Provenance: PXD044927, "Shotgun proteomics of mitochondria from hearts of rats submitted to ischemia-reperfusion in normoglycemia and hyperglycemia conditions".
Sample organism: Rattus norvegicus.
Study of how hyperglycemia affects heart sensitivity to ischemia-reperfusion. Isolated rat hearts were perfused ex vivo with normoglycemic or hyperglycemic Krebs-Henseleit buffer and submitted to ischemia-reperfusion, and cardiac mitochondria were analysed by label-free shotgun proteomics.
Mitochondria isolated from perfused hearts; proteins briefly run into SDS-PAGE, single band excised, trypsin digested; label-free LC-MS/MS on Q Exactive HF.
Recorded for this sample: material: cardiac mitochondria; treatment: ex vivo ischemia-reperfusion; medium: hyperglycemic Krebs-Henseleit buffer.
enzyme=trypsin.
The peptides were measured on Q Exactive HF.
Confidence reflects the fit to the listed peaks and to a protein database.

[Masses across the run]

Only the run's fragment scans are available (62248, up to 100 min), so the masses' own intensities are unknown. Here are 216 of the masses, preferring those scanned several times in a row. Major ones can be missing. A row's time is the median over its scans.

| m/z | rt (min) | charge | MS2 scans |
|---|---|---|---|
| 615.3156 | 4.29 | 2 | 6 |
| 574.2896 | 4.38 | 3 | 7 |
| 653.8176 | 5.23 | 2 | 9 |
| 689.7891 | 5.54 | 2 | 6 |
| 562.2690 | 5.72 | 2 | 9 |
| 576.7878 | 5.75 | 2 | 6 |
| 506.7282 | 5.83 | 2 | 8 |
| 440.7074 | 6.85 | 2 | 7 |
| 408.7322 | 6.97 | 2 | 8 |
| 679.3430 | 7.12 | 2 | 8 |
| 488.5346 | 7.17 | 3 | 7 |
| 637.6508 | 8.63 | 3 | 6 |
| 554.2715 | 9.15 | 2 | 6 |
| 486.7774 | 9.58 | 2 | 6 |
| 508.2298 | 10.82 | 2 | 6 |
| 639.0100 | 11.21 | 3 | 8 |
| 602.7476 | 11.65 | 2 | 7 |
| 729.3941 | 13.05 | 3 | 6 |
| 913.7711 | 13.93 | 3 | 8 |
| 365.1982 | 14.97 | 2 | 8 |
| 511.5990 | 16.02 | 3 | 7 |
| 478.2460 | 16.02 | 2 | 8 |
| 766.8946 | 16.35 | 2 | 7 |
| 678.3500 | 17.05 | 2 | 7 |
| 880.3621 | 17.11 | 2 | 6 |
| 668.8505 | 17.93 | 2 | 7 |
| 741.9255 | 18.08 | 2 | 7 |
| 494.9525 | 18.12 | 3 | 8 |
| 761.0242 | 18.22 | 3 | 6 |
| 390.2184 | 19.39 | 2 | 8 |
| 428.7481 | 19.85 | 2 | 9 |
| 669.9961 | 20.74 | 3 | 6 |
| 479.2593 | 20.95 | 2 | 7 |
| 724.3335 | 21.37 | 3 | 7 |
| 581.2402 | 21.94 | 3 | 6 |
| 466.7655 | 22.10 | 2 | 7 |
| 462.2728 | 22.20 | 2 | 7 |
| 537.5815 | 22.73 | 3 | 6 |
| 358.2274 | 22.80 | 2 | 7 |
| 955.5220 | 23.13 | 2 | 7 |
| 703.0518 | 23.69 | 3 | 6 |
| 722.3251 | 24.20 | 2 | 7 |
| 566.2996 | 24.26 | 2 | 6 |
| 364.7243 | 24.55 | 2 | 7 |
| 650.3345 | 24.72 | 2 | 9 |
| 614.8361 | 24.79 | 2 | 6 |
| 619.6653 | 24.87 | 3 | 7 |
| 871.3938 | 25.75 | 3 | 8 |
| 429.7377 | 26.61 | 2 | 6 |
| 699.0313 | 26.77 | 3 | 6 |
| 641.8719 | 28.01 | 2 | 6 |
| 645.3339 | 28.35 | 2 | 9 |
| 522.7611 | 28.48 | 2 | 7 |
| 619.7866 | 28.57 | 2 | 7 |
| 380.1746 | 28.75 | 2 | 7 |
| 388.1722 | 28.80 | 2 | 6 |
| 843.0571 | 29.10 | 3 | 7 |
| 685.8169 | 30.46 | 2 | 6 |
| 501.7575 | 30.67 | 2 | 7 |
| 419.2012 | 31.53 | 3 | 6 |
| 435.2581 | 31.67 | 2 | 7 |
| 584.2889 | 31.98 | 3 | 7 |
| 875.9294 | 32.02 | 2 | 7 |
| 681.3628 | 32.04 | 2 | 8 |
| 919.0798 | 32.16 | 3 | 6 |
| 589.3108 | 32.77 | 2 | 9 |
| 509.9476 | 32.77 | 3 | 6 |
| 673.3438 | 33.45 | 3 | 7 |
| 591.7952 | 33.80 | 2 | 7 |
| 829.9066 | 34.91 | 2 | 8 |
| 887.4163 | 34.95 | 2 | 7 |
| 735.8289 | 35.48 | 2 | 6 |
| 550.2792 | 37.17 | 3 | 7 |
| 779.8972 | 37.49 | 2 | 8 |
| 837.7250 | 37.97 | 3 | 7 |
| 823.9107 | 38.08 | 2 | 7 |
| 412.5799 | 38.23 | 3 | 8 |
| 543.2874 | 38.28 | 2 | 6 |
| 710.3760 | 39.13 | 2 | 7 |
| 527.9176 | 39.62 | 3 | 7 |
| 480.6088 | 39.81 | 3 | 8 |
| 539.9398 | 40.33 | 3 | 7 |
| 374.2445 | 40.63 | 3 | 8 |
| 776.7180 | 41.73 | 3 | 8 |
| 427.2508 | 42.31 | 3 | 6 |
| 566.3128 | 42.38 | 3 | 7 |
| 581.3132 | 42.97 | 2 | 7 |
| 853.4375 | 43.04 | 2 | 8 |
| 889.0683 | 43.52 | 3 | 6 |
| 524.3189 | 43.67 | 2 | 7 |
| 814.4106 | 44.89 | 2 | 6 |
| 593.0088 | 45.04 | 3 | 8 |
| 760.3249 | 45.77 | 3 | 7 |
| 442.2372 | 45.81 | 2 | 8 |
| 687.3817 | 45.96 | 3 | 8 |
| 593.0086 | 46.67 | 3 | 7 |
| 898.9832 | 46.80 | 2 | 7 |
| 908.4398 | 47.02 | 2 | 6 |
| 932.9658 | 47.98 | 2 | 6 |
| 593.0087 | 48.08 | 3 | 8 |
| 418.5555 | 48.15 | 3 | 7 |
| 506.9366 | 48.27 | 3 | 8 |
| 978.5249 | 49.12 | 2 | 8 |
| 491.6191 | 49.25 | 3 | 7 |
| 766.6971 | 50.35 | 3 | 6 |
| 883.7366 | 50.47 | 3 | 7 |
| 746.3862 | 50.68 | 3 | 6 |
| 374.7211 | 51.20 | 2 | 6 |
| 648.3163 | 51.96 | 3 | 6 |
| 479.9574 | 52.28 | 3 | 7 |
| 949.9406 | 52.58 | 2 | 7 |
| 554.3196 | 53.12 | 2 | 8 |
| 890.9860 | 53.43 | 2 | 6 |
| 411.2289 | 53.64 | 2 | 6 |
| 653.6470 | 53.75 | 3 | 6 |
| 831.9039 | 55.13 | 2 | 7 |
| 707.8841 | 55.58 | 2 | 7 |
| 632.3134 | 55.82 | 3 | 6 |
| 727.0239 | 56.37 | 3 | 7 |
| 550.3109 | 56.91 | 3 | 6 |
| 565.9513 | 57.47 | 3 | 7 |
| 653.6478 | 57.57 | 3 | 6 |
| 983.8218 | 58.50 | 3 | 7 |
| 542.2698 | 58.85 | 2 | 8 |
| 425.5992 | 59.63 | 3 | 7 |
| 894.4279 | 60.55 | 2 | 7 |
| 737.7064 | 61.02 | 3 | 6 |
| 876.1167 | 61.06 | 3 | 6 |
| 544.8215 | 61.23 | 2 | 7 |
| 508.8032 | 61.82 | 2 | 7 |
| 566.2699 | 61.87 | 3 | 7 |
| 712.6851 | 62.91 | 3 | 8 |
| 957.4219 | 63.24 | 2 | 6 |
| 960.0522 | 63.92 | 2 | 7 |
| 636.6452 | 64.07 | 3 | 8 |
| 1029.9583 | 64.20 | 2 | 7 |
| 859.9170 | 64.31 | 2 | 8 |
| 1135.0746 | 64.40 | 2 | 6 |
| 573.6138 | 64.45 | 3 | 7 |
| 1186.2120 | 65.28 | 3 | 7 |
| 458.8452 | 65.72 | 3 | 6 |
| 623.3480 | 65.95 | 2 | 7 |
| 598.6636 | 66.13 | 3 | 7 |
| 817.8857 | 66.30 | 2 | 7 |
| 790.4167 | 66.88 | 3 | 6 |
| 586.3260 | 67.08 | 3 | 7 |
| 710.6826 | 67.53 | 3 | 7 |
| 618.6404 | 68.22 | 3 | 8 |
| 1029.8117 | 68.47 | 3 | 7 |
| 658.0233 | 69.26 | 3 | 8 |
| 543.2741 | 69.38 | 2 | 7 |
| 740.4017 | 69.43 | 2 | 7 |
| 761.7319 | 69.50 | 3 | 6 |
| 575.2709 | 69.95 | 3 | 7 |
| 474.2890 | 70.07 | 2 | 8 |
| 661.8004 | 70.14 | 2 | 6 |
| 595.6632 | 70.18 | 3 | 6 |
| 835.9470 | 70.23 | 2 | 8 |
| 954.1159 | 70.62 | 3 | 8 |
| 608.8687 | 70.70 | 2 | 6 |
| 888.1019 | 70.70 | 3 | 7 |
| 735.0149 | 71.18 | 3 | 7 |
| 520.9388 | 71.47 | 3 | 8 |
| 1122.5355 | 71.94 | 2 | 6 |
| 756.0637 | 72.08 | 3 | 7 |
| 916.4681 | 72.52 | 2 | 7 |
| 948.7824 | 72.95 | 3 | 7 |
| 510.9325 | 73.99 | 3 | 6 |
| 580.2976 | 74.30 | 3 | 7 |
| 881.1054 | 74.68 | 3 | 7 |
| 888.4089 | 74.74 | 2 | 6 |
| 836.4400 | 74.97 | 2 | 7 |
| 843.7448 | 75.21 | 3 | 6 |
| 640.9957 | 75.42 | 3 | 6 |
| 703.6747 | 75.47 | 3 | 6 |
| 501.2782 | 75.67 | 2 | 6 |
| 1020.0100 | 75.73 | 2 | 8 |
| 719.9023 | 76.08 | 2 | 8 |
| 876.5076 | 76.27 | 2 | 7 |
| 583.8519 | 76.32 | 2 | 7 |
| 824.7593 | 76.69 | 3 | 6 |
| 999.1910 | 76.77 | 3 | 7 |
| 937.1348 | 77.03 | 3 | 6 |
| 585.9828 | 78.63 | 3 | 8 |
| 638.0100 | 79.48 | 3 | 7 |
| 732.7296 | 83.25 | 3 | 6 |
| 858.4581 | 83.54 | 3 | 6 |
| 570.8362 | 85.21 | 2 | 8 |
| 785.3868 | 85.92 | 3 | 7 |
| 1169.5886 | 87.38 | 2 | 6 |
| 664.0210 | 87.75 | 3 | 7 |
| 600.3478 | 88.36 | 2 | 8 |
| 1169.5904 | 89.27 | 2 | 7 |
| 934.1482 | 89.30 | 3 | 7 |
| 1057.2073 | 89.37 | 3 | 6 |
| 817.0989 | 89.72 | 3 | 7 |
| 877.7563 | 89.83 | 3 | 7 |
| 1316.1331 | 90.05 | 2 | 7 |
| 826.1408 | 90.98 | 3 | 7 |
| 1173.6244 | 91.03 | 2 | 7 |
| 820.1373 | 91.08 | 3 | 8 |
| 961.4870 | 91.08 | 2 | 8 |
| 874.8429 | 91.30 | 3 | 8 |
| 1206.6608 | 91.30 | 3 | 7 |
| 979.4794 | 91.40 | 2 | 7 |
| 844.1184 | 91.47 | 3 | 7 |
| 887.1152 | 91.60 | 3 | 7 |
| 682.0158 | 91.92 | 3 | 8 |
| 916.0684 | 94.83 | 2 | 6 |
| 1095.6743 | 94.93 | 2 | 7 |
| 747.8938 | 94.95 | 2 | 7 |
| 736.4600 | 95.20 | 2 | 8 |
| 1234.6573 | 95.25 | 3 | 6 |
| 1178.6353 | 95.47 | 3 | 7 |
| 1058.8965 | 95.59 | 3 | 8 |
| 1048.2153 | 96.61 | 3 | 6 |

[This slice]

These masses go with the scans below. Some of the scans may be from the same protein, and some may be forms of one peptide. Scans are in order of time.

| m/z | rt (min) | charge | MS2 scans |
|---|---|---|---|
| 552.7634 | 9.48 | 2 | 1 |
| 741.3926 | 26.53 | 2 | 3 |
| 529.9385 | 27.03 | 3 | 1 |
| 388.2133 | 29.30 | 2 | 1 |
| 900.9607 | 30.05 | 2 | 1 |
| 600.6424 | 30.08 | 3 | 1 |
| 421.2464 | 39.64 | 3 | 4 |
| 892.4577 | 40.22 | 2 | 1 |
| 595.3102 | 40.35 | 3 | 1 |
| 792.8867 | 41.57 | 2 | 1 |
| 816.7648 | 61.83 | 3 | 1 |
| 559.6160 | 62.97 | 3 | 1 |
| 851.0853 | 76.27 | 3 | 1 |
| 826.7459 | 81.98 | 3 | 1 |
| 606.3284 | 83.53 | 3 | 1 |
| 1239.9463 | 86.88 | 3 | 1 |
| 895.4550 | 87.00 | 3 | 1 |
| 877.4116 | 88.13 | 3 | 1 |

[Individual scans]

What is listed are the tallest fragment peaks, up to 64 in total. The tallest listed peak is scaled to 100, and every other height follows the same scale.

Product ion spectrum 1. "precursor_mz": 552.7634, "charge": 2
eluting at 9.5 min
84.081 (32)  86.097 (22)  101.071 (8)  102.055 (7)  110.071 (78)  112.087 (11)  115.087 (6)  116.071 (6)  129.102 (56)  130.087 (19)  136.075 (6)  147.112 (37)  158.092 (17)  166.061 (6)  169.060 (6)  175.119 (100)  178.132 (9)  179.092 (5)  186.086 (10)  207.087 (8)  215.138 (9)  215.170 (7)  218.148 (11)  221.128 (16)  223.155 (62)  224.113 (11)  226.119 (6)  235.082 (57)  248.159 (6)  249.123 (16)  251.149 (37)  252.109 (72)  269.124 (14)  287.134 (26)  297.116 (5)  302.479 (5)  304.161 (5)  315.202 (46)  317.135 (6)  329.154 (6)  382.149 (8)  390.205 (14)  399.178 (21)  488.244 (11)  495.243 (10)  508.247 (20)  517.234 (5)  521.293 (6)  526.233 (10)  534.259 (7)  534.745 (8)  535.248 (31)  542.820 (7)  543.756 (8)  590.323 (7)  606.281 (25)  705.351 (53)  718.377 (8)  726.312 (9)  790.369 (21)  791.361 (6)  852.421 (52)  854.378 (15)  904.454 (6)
Interpreted peaks:
* 175.119 = y1
* 390.205 = y4
* 606.281 = y6
* 705.351 = y7
* 852.421 = y8
* 495.243 = y9++
* 252.109 = b2
* 399.178 = b3
* 158.092 = y1-NH3
* 235.082 = b2-NH3
* 382.149 = b3-NH3
* 224.113 = a2
* 543.756 = prec-NH3++
* 102.055 = imm E
* 110.071 = imm H
* 112.087 = imm R-NH3
Match: NHFVSEAGSR isolated at M+1
Conf.: leaning
Could also be: HIYNM(ox)DPAK (doubtful)
Different peptides fit this precursor.

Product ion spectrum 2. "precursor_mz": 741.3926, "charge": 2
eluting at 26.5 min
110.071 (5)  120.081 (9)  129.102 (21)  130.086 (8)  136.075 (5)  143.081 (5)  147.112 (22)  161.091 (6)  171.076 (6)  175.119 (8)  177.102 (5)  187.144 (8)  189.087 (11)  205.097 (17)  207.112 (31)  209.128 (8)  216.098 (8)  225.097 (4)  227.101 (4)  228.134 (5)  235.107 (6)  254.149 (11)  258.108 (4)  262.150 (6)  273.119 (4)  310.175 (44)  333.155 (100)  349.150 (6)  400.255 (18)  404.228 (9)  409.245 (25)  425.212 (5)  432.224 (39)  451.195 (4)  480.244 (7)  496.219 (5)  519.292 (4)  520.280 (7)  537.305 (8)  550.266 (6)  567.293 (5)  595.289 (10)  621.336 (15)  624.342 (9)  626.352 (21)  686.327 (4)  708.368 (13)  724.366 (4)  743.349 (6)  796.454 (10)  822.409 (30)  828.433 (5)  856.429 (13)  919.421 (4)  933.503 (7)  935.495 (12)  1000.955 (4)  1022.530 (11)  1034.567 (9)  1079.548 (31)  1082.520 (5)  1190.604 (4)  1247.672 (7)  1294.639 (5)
Interpreted peaks: -
Match: unassigned

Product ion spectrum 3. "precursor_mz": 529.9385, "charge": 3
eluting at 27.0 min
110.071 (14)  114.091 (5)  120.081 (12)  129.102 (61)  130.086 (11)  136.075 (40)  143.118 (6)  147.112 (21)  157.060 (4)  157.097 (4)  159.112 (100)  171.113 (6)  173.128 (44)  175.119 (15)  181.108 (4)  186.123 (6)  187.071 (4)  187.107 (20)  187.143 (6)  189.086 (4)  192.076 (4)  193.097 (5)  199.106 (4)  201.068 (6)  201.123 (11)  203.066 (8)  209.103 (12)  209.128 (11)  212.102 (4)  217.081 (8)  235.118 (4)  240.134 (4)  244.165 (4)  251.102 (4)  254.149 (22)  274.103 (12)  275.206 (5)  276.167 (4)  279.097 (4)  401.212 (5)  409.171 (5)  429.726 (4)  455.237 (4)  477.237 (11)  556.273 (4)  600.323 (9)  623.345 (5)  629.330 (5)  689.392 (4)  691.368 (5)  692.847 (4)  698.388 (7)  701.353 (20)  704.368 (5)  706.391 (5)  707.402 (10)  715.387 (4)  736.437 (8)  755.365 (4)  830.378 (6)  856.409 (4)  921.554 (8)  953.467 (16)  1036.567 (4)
Interpreted peaks:
* 147.112 = y1
* 275.206 = y2
* 623.345 = y5
* 736.437 = y6
* 921.554 = y8
* 1036.567 = y9
* 600.323 = y10++
* 701.353 = y12++
* 187.107 = b2
* 129.102 = y1-H2O
* 130.086 = y1-NH3
* 692.847 = y12-NH3++
* 159.112 = a2
* 120.081 = imm F
* 136.075 = imm Y
Match: SVSDYDGKLSNFKK
Conf.: confident

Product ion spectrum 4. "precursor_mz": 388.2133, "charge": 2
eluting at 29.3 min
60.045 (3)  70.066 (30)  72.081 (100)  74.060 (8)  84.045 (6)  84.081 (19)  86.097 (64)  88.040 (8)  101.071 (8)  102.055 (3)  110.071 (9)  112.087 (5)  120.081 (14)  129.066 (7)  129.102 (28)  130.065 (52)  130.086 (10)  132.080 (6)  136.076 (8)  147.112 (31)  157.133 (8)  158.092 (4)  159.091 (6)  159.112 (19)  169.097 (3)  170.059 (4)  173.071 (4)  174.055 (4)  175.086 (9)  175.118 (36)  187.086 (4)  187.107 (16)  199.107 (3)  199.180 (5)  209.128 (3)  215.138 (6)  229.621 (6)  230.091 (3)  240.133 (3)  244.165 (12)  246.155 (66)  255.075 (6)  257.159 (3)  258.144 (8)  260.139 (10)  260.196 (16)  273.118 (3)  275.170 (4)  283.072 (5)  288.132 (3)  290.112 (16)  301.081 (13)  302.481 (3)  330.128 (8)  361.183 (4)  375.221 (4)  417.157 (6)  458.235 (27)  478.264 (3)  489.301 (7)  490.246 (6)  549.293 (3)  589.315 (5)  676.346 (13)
Interpreted peaks:
* 147.112 = y1
* 260.196 = y2
* 375.221 = y3
* 490.246 = y4
* 589.315 = y5
* 676.346 = y6
* 187.107 = b2
* 129.102 = y1-H2O
* 130.086 = y1-NH3
* 169.097 = b2-H2O
* 159.112 = a2
* 330.128 = VDD internal
* 417.157 = SVDD internal
* 60.045 = imm S
* 72.081 = imm V
* 84.081 = imm K-NH3
* 86.097 = imm L/I
* 88.040 = imm D
Match: VSVDDLK
Conf.: confident

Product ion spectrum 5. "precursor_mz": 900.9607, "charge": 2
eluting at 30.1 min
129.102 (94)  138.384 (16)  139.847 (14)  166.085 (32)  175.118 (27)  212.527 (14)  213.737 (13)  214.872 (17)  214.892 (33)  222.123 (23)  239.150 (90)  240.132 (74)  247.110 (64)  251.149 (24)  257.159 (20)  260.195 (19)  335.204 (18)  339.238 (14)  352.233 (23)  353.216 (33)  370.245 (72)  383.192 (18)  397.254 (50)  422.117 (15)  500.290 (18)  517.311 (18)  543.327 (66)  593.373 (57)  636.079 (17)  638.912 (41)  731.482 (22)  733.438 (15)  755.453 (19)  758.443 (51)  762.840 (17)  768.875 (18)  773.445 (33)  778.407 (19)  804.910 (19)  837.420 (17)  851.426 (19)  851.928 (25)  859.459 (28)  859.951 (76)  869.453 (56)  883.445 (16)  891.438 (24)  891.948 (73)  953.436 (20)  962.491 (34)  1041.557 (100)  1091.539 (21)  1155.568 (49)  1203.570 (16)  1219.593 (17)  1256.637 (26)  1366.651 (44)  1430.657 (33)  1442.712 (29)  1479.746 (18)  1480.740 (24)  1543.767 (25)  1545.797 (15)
Interpreted peaks:
* 260.195 = y2
* 397.254 = y3
* 593.373 = y5
* 1430.657 = y12
* 1543.767 = y13
* 257.159 = b2
* 370.245 = b3
* 517.311 = b4
* 129.102 = y1-H2O
* 1091.539 = y10-CH4SO
* 1219.593 = y11-CH4SO
* 1479.746 = y13-CH4SO
* 239.150 = b2-H2O
* 240.132 = b2-NH3
* 352.233 = b3-H2O
* 353.216 = b3-NH3
* 500.290 = b4-NH3
* 891.438 = prec-H2O++
* 891.948 = prec-NH3++
* 1480.740 = y13-CH4SO M+1
Match: QKLFQEDNGM(ox)PVHLK isolated at M+1
Conf.: confident

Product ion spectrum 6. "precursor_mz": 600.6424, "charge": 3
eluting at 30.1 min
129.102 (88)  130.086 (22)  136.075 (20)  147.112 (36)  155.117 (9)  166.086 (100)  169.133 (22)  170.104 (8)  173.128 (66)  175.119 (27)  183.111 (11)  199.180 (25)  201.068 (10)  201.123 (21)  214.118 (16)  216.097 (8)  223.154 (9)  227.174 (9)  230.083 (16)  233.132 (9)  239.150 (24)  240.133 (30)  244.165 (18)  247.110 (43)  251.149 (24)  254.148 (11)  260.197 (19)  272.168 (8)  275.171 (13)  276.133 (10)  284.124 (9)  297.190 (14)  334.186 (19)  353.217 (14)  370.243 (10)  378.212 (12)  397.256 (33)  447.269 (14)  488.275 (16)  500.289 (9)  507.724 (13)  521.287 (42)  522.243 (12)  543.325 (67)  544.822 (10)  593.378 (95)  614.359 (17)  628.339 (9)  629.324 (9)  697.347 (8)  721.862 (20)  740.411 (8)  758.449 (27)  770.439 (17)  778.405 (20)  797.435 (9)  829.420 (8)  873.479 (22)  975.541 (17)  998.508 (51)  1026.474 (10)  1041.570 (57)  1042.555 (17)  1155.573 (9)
Interpreted peaks:
* 147.112 = y1
* 260.197 = y2
* 397.256 = y3
* 593.378 = y5
* 297.190 = y5++
* 740.411 = y6
* 797.435 = y7
* 370.243 = b3
* 129.102 = y1-H2O
* 130.086 = y1-NH3
* 239.150 = b2-H2O
* 240.133 = b2-NH3
* 353.217 = b3-NH3
* 500.289 = b4-NH3
* 628.339 = b5-NH3
* 522.243 = b9-NH3++
* 334.186 = PVH internal
* 447.269 = PVHL internal
Match: QKLFQEDNGM(ox)PVHLK
Conf.: confident
Probable co-eluting peptide: VM(ox)LGETNPADSKPGTIR/3 at m/z 601.31, with y1 175.119, b2 247.110, y5 543.325, y7 758.449, y8 873.479, y10 1041.570

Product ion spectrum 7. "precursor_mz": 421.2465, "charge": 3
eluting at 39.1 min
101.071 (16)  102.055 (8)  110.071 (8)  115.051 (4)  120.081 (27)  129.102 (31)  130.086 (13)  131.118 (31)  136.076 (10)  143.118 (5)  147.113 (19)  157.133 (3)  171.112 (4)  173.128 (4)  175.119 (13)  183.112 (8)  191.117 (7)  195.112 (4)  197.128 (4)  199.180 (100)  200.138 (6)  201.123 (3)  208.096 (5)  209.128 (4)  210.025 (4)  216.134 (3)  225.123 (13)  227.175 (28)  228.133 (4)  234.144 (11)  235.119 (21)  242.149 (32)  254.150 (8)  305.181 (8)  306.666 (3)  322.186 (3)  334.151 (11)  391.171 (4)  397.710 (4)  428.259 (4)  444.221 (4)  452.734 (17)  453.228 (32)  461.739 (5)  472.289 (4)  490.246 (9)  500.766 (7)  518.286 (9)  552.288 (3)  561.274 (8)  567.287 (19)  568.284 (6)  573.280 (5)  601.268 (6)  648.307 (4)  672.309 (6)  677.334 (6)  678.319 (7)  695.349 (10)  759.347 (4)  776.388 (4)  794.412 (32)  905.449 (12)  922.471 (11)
Interpreted peaks: -
Match: no reliable match

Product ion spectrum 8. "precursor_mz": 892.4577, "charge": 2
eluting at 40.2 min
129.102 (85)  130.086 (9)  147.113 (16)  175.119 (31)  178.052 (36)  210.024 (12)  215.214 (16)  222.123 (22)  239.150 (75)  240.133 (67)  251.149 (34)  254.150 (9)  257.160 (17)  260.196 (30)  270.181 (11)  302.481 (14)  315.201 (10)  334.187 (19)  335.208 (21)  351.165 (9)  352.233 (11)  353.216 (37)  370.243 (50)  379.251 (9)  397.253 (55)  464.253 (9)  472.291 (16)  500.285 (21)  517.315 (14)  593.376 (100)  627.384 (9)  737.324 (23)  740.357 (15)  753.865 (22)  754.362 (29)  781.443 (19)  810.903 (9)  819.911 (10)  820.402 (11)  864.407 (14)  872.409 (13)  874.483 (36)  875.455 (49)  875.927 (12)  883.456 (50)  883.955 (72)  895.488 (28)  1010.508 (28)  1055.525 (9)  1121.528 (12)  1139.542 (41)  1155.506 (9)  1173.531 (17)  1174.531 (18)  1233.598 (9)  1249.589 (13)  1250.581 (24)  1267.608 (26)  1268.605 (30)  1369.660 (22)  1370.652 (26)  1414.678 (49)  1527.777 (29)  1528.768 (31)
Compared with scan 6, the neutral mass is about 16.00 Da lighter. The peaks in common include scan 6's b3, y1, y2, y3 and y5. Shifted by that mass: that scan's y7 to 781.443.
Interpreted peaks:
* 147.113 = y1
* 260.196 = y2
* 397.253 = y3
* 593.376 = y5
* 781.443 = y7
* 895.488 = y8
* 1010.508 = y9
* 1139.542 = y10
* 1267.608 = y11
* 1414.678 = y12
* 1527.777 = y13
* 257.160 = b2
* 370.243 = b3
* 517.315 = b4
* 129.102 = y1-H2O
* 130.086 = y1-NH3
* 1121.528 = y10-H2O
* 1249.589 = y11-H2O
* 1250.581 = y11-NH3
* 819.911 = y14-NH3++
* 239.150 = b2-H2O
* 240.133 = b2-NH3
* 352.233 = b3-H2O
* 353.216 = b3-NH3
* 500.285 = b4-NH3
* 872.409 = b7-NH3
* 1173.531 = b10-H2O
* 1174.531 = b10-NH3
* 1369.660 = b12-H2O
* 1370.652 = b12-NH3
* 753.865 = b13-H2O++
* 754.362 = b13-NH3++
* 810.903 = b14-NH3++
* 883.456 = prec-H2O++
* 883.955 = prec-NH3++
* 251.149 = HL internal
* 334.187 = PVH internal
* 1268.605 = y11 M+1
* 1528.768 = y13 M+1
Match: QKLFQEDNGMPVHLK
Conf.: confident

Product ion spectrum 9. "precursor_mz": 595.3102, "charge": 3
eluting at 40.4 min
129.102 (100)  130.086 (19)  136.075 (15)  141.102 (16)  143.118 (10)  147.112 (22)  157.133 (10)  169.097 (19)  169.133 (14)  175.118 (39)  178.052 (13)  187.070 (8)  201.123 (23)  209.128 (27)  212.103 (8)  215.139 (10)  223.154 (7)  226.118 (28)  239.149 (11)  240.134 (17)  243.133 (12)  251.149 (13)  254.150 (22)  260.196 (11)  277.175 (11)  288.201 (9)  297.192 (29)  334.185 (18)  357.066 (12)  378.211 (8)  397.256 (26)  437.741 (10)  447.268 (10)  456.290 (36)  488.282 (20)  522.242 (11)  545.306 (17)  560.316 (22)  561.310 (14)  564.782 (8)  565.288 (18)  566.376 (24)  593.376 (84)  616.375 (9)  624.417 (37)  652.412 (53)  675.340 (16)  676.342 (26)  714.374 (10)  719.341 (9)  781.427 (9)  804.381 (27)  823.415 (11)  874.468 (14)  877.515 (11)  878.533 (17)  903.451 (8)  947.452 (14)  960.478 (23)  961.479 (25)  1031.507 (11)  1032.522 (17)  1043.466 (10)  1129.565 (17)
Same neutral mass as scan 8, at another charge and at about the same time. Recurring here: scan 8's y1, y2, y3, y5 and y7.
Interpreted peaks:
* 147.112 = y1
* 260.196 = y2
* 397.256 = y3
* 593.376 = y5
* 297.192 = y5++
* 781.427 = y7
* 129.102 = y1-H2O
* 130.086 = y1-NH3
* 239.149 = b2-H2O
* 240.134 = b2-NH3
* 1043.466 = b9-NH3
* 522.242 = b9-NH3++
* 334.185 = PVH internal
* 447.268 = PVHL internal
Match: QKLFQEDNGMPVHLK
Conf.: fairly confident
Probable co-eluting peptide: RVTVPVPAGVEDGQTVR/3 at m/z 593.99, with y1 175.118, b4 456.290, y5 560.316, b6 652.412, y6 675.340, y7 804.381, y8 903.451, y9 960.478, y10 1031.507

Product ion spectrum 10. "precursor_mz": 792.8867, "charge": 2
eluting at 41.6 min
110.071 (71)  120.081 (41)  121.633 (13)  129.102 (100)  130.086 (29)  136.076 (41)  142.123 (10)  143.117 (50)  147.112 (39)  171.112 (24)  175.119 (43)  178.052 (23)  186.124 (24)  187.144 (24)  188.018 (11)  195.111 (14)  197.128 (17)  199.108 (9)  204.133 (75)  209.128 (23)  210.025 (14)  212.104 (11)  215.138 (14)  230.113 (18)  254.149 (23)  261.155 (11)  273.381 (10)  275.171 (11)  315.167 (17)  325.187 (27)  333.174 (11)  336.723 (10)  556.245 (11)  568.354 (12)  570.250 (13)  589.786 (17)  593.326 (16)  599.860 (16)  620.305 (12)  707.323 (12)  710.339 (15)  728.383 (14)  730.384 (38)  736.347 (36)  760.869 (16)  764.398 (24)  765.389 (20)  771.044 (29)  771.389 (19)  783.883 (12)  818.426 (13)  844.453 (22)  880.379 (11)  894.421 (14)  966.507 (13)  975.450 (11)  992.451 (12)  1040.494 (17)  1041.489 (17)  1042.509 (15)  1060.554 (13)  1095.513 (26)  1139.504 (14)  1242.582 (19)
Interpreted peaks:
* 147.112 = y1
* 204.133 = y2
* 333.174 = y3
* 593.326 = y5
* 730.384 = y6
* 1095.513 = y8
* 1242.582 = y9
* 736.347 = y11++
* 215.138 = b2
* 992.451 = b7
* 1139.504 = b8
* 570.250 = b8++
* 129.102 = y1-H2O
* 130.086 = y1-NH3
* 186.124 = y2-H2O
* 315.167 = y3-H2O
* 197.128 = b2-H2O
* 325.187 = b3-H2O
* 187.144 = a2
* 783.883 = prec-H2O++
* 110.071 = imm H
* 120.081 = imm F
Match: ITQFC(nem)HHFLEGK
Conf.: confident

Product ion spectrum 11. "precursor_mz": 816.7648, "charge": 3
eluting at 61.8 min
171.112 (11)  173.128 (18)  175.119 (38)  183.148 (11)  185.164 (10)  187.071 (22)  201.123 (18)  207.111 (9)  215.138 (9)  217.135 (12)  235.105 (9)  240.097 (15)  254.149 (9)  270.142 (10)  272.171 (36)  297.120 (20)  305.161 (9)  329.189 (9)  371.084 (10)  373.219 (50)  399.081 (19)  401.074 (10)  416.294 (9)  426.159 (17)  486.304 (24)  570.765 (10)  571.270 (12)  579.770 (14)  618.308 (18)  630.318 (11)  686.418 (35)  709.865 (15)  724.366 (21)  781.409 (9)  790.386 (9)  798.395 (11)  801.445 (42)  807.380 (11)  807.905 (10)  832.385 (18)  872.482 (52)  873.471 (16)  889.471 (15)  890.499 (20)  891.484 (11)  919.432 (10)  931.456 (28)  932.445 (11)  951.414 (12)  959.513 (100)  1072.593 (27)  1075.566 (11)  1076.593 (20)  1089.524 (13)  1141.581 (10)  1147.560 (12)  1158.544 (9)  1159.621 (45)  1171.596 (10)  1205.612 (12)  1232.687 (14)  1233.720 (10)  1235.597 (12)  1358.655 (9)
Interpreted peaks:
* 175.119 = y1
* 272.171 = y2
* 373.219 = y3
* 486.304 = y4
* 686.418 = y6
* 801.445 = y7
* 872.482 = y8
* 959.513 = y9
* 1072.593 = y10
* 1159.621 = y11
* 832.385 = b7
* 931.456 = b8
* 1089.524 = b10
* 1158.544 = b11-H2O
* 579.770 = b11-H2O++
* 1358.655 = b13-H2O
* 171.112 = AV internal
* 173.128 = SL-CO internal
* 187.071 = AD internal
* 201.123 = SL internal
* 215.138 = IT internal
Match: VKEQM(ox)EAVGTSLSLSADSLITPR
Conf.: fairly confident

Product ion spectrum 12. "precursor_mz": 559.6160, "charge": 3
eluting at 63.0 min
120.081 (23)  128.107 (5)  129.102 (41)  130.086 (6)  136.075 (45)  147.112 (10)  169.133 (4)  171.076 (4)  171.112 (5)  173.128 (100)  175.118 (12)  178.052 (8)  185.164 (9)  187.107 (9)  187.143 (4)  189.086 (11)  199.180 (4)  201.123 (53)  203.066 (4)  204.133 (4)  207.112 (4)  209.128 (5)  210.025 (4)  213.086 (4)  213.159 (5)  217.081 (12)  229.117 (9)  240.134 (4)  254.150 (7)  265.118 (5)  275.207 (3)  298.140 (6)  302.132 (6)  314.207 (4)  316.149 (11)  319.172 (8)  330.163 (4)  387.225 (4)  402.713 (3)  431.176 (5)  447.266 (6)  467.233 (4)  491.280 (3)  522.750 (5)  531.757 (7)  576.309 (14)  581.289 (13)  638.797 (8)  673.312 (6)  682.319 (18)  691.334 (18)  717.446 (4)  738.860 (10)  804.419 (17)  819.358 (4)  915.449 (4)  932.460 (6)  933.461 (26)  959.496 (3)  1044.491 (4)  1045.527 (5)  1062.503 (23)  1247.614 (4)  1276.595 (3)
Interpreted peaks:
* 175.118 = y1
* 319.172 = y3
* 447.266 = y4
* 576.309 = y5
* 691.334 = y6
* 804.419 = y7
* 402.713 = y7++
* 933.461 = y8
* 467.233 = y8++
* 1062.503 = y9
* 531.757 = y9++
* 581.289 = y10++
* 1276.595 = y11
* 638.797 = y11++
* 682.319 = y12++
* 738.860 = y13++
* 201.123 = b2
* 314.207 = b3
* 915.449 = y8-H2O
* 1044.491 = y9-H2O
* 522.750 = y9-H2O++
* 673.312 = y12-H2O++
* 173.128 = a2
* 203.066 = SD internal
* 229.117 = VE internal
* 298.140 = LSD-H2O internal
* 302.132 = SDV internal
* 316.149 = LSD internal
* 431.176 = SDVE internal
Match: SLLSDVEELDEKGSR
Conf.: confident

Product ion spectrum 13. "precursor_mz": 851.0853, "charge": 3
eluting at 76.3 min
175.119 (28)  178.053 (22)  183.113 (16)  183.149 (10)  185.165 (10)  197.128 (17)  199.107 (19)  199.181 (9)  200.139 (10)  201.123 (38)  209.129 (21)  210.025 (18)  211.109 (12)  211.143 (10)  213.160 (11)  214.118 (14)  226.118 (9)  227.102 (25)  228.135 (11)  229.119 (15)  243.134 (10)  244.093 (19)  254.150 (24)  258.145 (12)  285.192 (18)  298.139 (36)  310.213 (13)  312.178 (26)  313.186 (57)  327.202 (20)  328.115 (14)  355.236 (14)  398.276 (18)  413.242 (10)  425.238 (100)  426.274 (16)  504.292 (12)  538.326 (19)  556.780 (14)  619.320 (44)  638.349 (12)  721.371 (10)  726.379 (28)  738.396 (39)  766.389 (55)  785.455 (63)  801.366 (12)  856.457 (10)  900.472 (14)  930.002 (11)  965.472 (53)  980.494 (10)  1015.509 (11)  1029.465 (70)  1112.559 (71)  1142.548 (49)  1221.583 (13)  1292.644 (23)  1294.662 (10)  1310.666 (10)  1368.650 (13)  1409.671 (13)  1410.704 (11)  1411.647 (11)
Interpreted peaks:
* 175.119 = y1
* 785.455 = y7
* 900.472 = y8
* 1015.509 = y9
* 1112.559 = y10
* 556.780 = y10++
* 1409.671 = y13
* 801.366 = b6
* 1029.465 = b8
* 1142.548 = b9
* 1368.650 = b11
* 1221.583 = b10-H2O
* 298.139 = PEA internal
* 328.115 = PDD internal
* 413.242 = AVLE internal
Match: SRSELC(nem)LDLPEAPDDPAVLETR
Conf.: fairly confident

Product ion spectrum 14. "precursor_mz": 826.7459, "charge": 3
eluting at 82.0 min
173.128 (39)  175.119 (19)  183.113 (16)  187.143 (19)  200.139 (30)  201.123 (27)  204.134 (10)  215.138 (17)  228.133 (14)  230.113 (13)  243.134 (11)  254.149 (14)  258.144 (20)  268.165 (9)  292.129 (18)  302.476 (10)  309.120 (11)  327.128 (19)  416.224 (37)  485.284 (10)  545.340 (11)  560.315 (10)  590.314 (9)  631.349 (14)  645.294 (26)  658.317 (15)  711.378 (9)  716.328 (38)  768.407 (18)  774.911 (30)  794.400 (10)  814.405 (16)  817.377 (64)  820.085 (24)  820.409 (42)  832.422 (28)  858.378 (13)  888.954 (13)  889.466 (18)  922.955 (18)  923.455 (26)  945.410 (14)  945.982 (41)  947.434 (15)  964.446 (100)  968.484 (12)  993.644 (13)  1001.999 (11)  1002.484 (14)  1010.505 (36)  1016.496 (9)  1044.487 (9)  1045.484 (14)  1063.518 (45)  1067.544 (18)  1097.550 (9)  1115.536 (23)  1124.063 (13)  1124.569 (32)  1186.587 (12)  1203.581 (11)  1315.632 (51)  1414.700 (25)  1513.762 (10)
Interpreted peaks: -
Match: unassigned

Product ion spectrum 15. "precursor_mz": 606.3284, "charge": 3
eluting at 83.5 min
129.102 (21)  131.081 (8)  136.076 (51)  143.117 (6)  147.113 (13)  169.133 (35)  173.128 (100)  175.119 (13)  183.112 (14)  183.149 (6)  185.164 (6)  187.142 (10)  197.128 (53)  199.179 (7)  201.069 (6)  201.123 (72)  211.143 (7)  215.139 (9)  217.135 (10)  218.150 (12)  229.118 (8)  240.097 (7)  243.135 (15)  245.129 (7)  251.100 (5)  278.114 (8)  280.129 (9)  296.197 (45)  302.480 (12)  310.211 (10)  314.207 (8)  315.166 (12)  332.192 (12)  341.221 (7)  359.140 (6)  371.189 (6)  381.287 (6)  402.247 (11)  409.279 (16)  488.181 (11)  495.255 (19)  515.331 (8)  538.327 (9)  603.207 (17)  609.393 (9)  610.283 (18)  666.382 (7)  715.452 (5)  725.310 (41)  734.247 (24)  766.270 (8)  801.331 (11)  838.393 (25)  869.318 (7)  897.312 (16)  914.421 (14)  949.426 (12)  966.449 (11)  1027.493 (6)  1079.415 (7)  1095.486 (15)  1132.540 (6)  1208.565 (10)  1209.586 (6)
Interpreted peaks:
* 147.113 = y1
* 218.150 = y2
* 332.192 = y3
* 495.255 = y4
* 610.283 = y5
* 725.310 = y6
* 838.393 = y7
* 966.449 = y8
* 1095.486 = y9
* 201.123 = b2
* 314.207 = b3
* 609.393 = b6
* 129.102 = y1-H2O
* 315.166 = y3-NH3
* 949.426 = y8-NH3
* 183.112 = b2-H2O
* 296.197 = b3-H2O
* 173.128 = a2
* 169.133 = PV-CO internal
* 183.149 = LP-CO internal
* 197.128 = PV internal
* 211.143 = LP internal
* 215.139 = LE-CO internal
* 229.118 = LD internal
* 243.135 = LE internal
* 278.114 = YN internal
* 310.211 = LPV internal
* 371.189 = LEQ internal
* 409.279 = LPVV internal
* 666.382 = PVVLEQ internal
* 136.076 = imm Y
Match: SLLPVVLEQLDDYNAK
Conf.: confident

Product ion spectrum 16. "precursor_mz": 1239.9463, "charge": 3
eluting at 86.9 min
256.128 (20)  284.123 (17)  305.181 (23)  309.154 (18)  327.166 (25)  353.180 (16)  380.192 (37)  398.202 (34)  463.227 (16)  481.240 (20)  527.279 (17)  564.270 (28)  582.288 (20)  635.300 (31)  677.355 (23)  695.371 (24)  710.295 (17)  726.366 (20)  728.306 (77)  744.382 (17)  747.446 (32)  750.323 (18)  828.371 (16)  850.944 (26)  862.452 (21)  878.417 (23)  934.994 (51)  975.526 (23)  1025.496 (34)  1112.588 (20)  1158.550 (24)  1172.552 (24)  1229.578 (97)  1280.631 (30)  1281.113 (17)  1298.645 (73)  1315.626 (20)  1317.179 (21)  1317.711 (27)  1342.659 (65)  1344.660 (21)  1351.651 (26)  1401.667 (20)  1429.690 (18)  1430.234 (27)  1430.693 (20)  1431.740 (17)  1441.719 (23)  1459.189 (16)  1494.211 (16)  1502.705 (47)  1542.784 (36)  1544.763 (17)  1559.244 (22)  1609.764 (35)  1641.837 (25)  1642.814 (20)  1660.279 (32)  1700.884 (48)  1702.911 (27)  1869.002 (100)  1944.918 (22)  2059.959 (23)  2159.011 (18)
Interpreted peaks:
* 305.181 = y3
* 564.270 = y6
* 635.300 = y7
* 750.323 = y8
* 878.417 = y9
* 1025.496 = y10
* 1172.552 = y11
* 1342.659 = y13
* 1441.719 = y14
* 1542.784 = y15
* 1641.837 = y16
* 1944.918 = y19
* 2059.959 = y20
* 2159.011 = y21
* 1315.626 = y26++
* 1401.667 = y28++
* 1459.189 = y29++
* 1502.705 = y30++
* 1559.244 = y31++
* 1609.764 = y32++
* 1660.279 = y33++
* 256.128 = b3
* 327.166 = b4
* 398.202 = b5
* 1158.550 = b13
* 1229.578 = b14
* 1494.211 = y30-NH3++
* 309.154 = b4-H2O
* 380.192 = b5-H2O
* 481.240 = b6-H2O
* 582.288 = b7-H2O
* 695.371 = b8-H2O
Match: TGPAATTLSDTAAAESLVDSSEVTVIGFFKDAGSDSAK isolated at M+1
Conf.: confident

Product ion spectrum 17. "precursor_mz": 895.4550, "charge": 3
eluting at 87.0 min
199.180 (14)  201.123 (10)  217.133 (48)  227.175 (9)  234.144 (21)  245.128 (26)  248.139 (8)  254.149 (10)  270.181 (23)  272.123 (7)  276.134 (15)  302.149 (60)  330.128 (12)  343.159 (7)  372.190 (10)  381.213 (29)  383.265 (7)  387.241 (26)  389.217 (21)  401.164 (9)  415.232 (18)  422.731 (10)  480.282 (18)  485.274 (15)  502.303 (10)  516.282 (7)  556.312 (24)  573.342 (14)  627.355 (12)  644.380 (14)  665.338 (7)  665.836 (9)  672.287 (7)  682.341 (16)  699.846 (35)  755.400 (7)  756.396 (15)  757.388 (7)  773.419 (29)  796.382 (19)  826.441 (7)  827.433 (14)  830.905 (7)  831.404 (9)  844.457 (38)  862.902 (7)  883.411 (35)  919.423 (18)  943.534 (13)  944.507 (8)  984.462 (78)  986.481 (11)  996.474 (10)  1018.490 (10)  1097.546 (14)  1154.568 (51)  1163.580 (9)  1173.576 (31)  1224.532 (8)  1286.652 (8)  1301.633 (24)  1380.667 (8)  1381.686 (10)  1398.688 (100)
Interpreted peaks:
* 234.144 = y2
* 381.213 = y3
* 480.282 = y4
* 682.341 = y6
* 796.382 = y7
* 883.411 = y8
* 984.462 = y9
* 1097.546 = y10
* 1154.568 = y11
* 1301.633 = y12
* 1398.688 = y13
* 699.846 = y13++
* 756.396 = y14++
* 276.134 = b2
* 389.217 = b3
* 502.303 = b4
* 573.342 = b5
* 644.380 = b6
* 773.419 = b7
* 844.457 = b8
* 943.534 = b9
* 1173.576 = b11
* 1286.652 = b12
* 1380.667 = y13-H2O
* 862.902 = y16-NH3++
* 372.190 = b3-NH3
* 485.274 = b4-NH3
* 556.312 = b5-NH3
* 627.355 = b6-NH3
* 755.400 = b7-H2O
* 826.441 = b8-H2O
* 827.433 = b8-NH3
* 248.139 = a2
* 199.180 = LL-CO internal
* 217.133 = PF-CO internal
* 227.175 = LL internal
* 245.128 = PF internal
* 272.123 = AAE internal
* 302.149 = PFG internal
* 330.128 = VDD internal
* 343.159 = AAEA internal
* 401.164 = AVDD internal
* 415.232 = IPFG internal
* 516.282 = PFGIT internal
Match: QFLLAAEAVDDIPFGITSNSDVFSK
Conf.: confident

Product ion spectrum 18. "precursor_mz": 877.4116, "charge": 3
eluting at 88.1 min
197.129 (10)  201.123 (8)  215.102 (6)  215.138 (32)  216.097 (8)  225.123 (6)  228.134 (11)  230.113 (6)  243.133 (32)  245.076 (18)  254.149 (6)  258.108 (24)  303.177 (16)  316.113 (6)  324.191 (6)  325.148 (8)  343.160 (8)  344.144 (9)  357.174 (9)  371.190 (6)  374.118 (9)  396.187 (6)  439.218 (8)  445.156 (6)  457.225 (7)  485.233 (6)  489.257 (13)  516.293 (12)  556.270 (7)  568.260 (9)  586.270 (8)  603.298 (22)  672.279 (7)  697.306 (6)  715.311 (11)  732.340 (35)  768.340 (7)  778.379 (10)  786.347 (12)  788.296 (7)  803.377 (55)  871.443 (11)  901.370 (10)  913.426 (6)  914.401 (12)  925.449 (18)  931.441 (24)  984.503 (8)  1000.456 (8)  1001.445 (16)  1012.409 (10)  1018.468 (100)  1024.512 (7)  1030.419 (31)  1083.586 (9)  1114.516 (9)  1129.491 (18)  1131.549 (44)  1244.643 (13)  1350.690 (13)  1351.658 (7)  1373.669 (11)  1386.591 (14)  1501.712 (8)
Interpreted peaks:
* 303.177 = y2
* 489.257 = y3
* 603.298 = y4
* 732.340 = y5
* 803.377 = y6
* 931.441 = y7
* 1018.468 = y8
* 1131.549 = y9
* 1244.643 = y10
* 1373.669 = y11
* 1501.712 = y12
* 243.133 = b2
* 457.225 = b4
* 586.270 = b5
* 715.311 = b6
* 786.347 = b7
* 901.370 = b8
* 1030.419 = b9
* 1129.491 = b10
* 1386.591 = b12
* 913.426 = y7-H2O
* 914.401 = y7-NH3
* 1000.456 = y8-H2O
* 1001.445 = y8-NH3
* 1114.516 = y9-NH3
* 225.123 = b2-H2O
* 324.191 = b3-H2O
* 439.218 = b4-H2O
* 568.260 = b5-H2O
* 697.306 = b6-H2O
* 768.340 = b7-H2O
* 1012.409 = b9-H2O
* 215.138 = a2
* 201.123 = LS internal
* 215.102 = VD internal
* 216.097 = SQ internal
* 228.134 = VQ internal
* 230.113 = QE-CO internal
* 245.076 = DE internal
* 258.108 = QE internal
* 316.113 = EAD internal
* 344.144 = VDE internal
* 357.174 = EVQ internal
* 371.190 = QEL internal
* 374.118 = DEE internal
* 445.156 = DEEA internal
Match: ELVDEEADEVQELLSQAENWQR
Conf.: confident

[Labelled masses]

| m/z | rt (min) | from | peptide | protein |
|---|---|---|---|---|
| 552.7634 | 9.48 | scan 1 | NHFVSEAGSR isolated at M+1 (uncertain) | - |
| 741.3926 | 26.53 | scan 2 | no label | - |
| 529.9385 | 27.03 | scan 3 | SVSDYDGKLSNFKK | P4hb |
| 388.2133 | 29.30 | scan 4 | VSVDDLK | Lama4 |
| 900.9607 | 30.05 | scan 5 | QKLFQEDNGM(ox)PVHLK isolated at M+1 | Cox7a2 |
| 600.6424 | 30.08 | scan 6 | QKLFQEDNGM(ox)PVHLK | Cox7a2 |
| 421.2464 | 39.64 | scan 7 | no label | - |
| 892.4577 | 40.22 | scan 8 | QKLFQEDNGMPVHLK | Cox7a2 |
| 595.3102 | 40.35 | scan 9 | QKLFQEDNGMPVHLK | Cox7a2 |
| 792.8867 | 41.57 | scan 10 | ITQFC(nem)HHFLEGK | P4hb |
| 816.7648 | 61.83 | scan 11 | VKEQM(ox)EAVGTSLSLSADSLITPR | Lama4 |
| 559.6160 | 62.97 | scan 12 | SLLSDVEELDEKGSR | Lama4 |
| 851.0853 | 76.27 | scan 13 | SRSELC(nem)LDLPEAPDDPAVLETR | Kank2 |
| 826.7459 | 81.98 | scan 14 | no label | - |
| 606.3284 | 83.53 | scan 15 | SLLPVVLEQLDDYNAK | Lama4 |
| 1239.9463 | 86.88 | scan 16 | TGPAATTLSDTAAAESLVDSSEVTVIGFFKDAGSDSAK isolated at M+1 | P4hb |
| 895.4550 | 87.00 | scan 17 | QFLLAAEAVDDIPFGITSNSDVFSK | P4hb |
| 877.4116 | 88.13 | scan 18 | ELVDEEADEVQELLSQAENWQR | Lama4 |

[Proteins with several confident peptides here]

- Scans 3, 10, 16 and 17: 4 peptides of Protein disulfide-isomerase (P4hb, P04785). These scans cover residues 135-197, 266-279 and 341-352 of its 509 residues.
- Scans 4, 11, 12, 15 and 18: 5 peptides of Laminin subunit alpha-4 (Lama4, F1LTF8). These scans cover residues 341-355, 434-455, 462-477, 516-538 and 843-849 of its 1817 residues.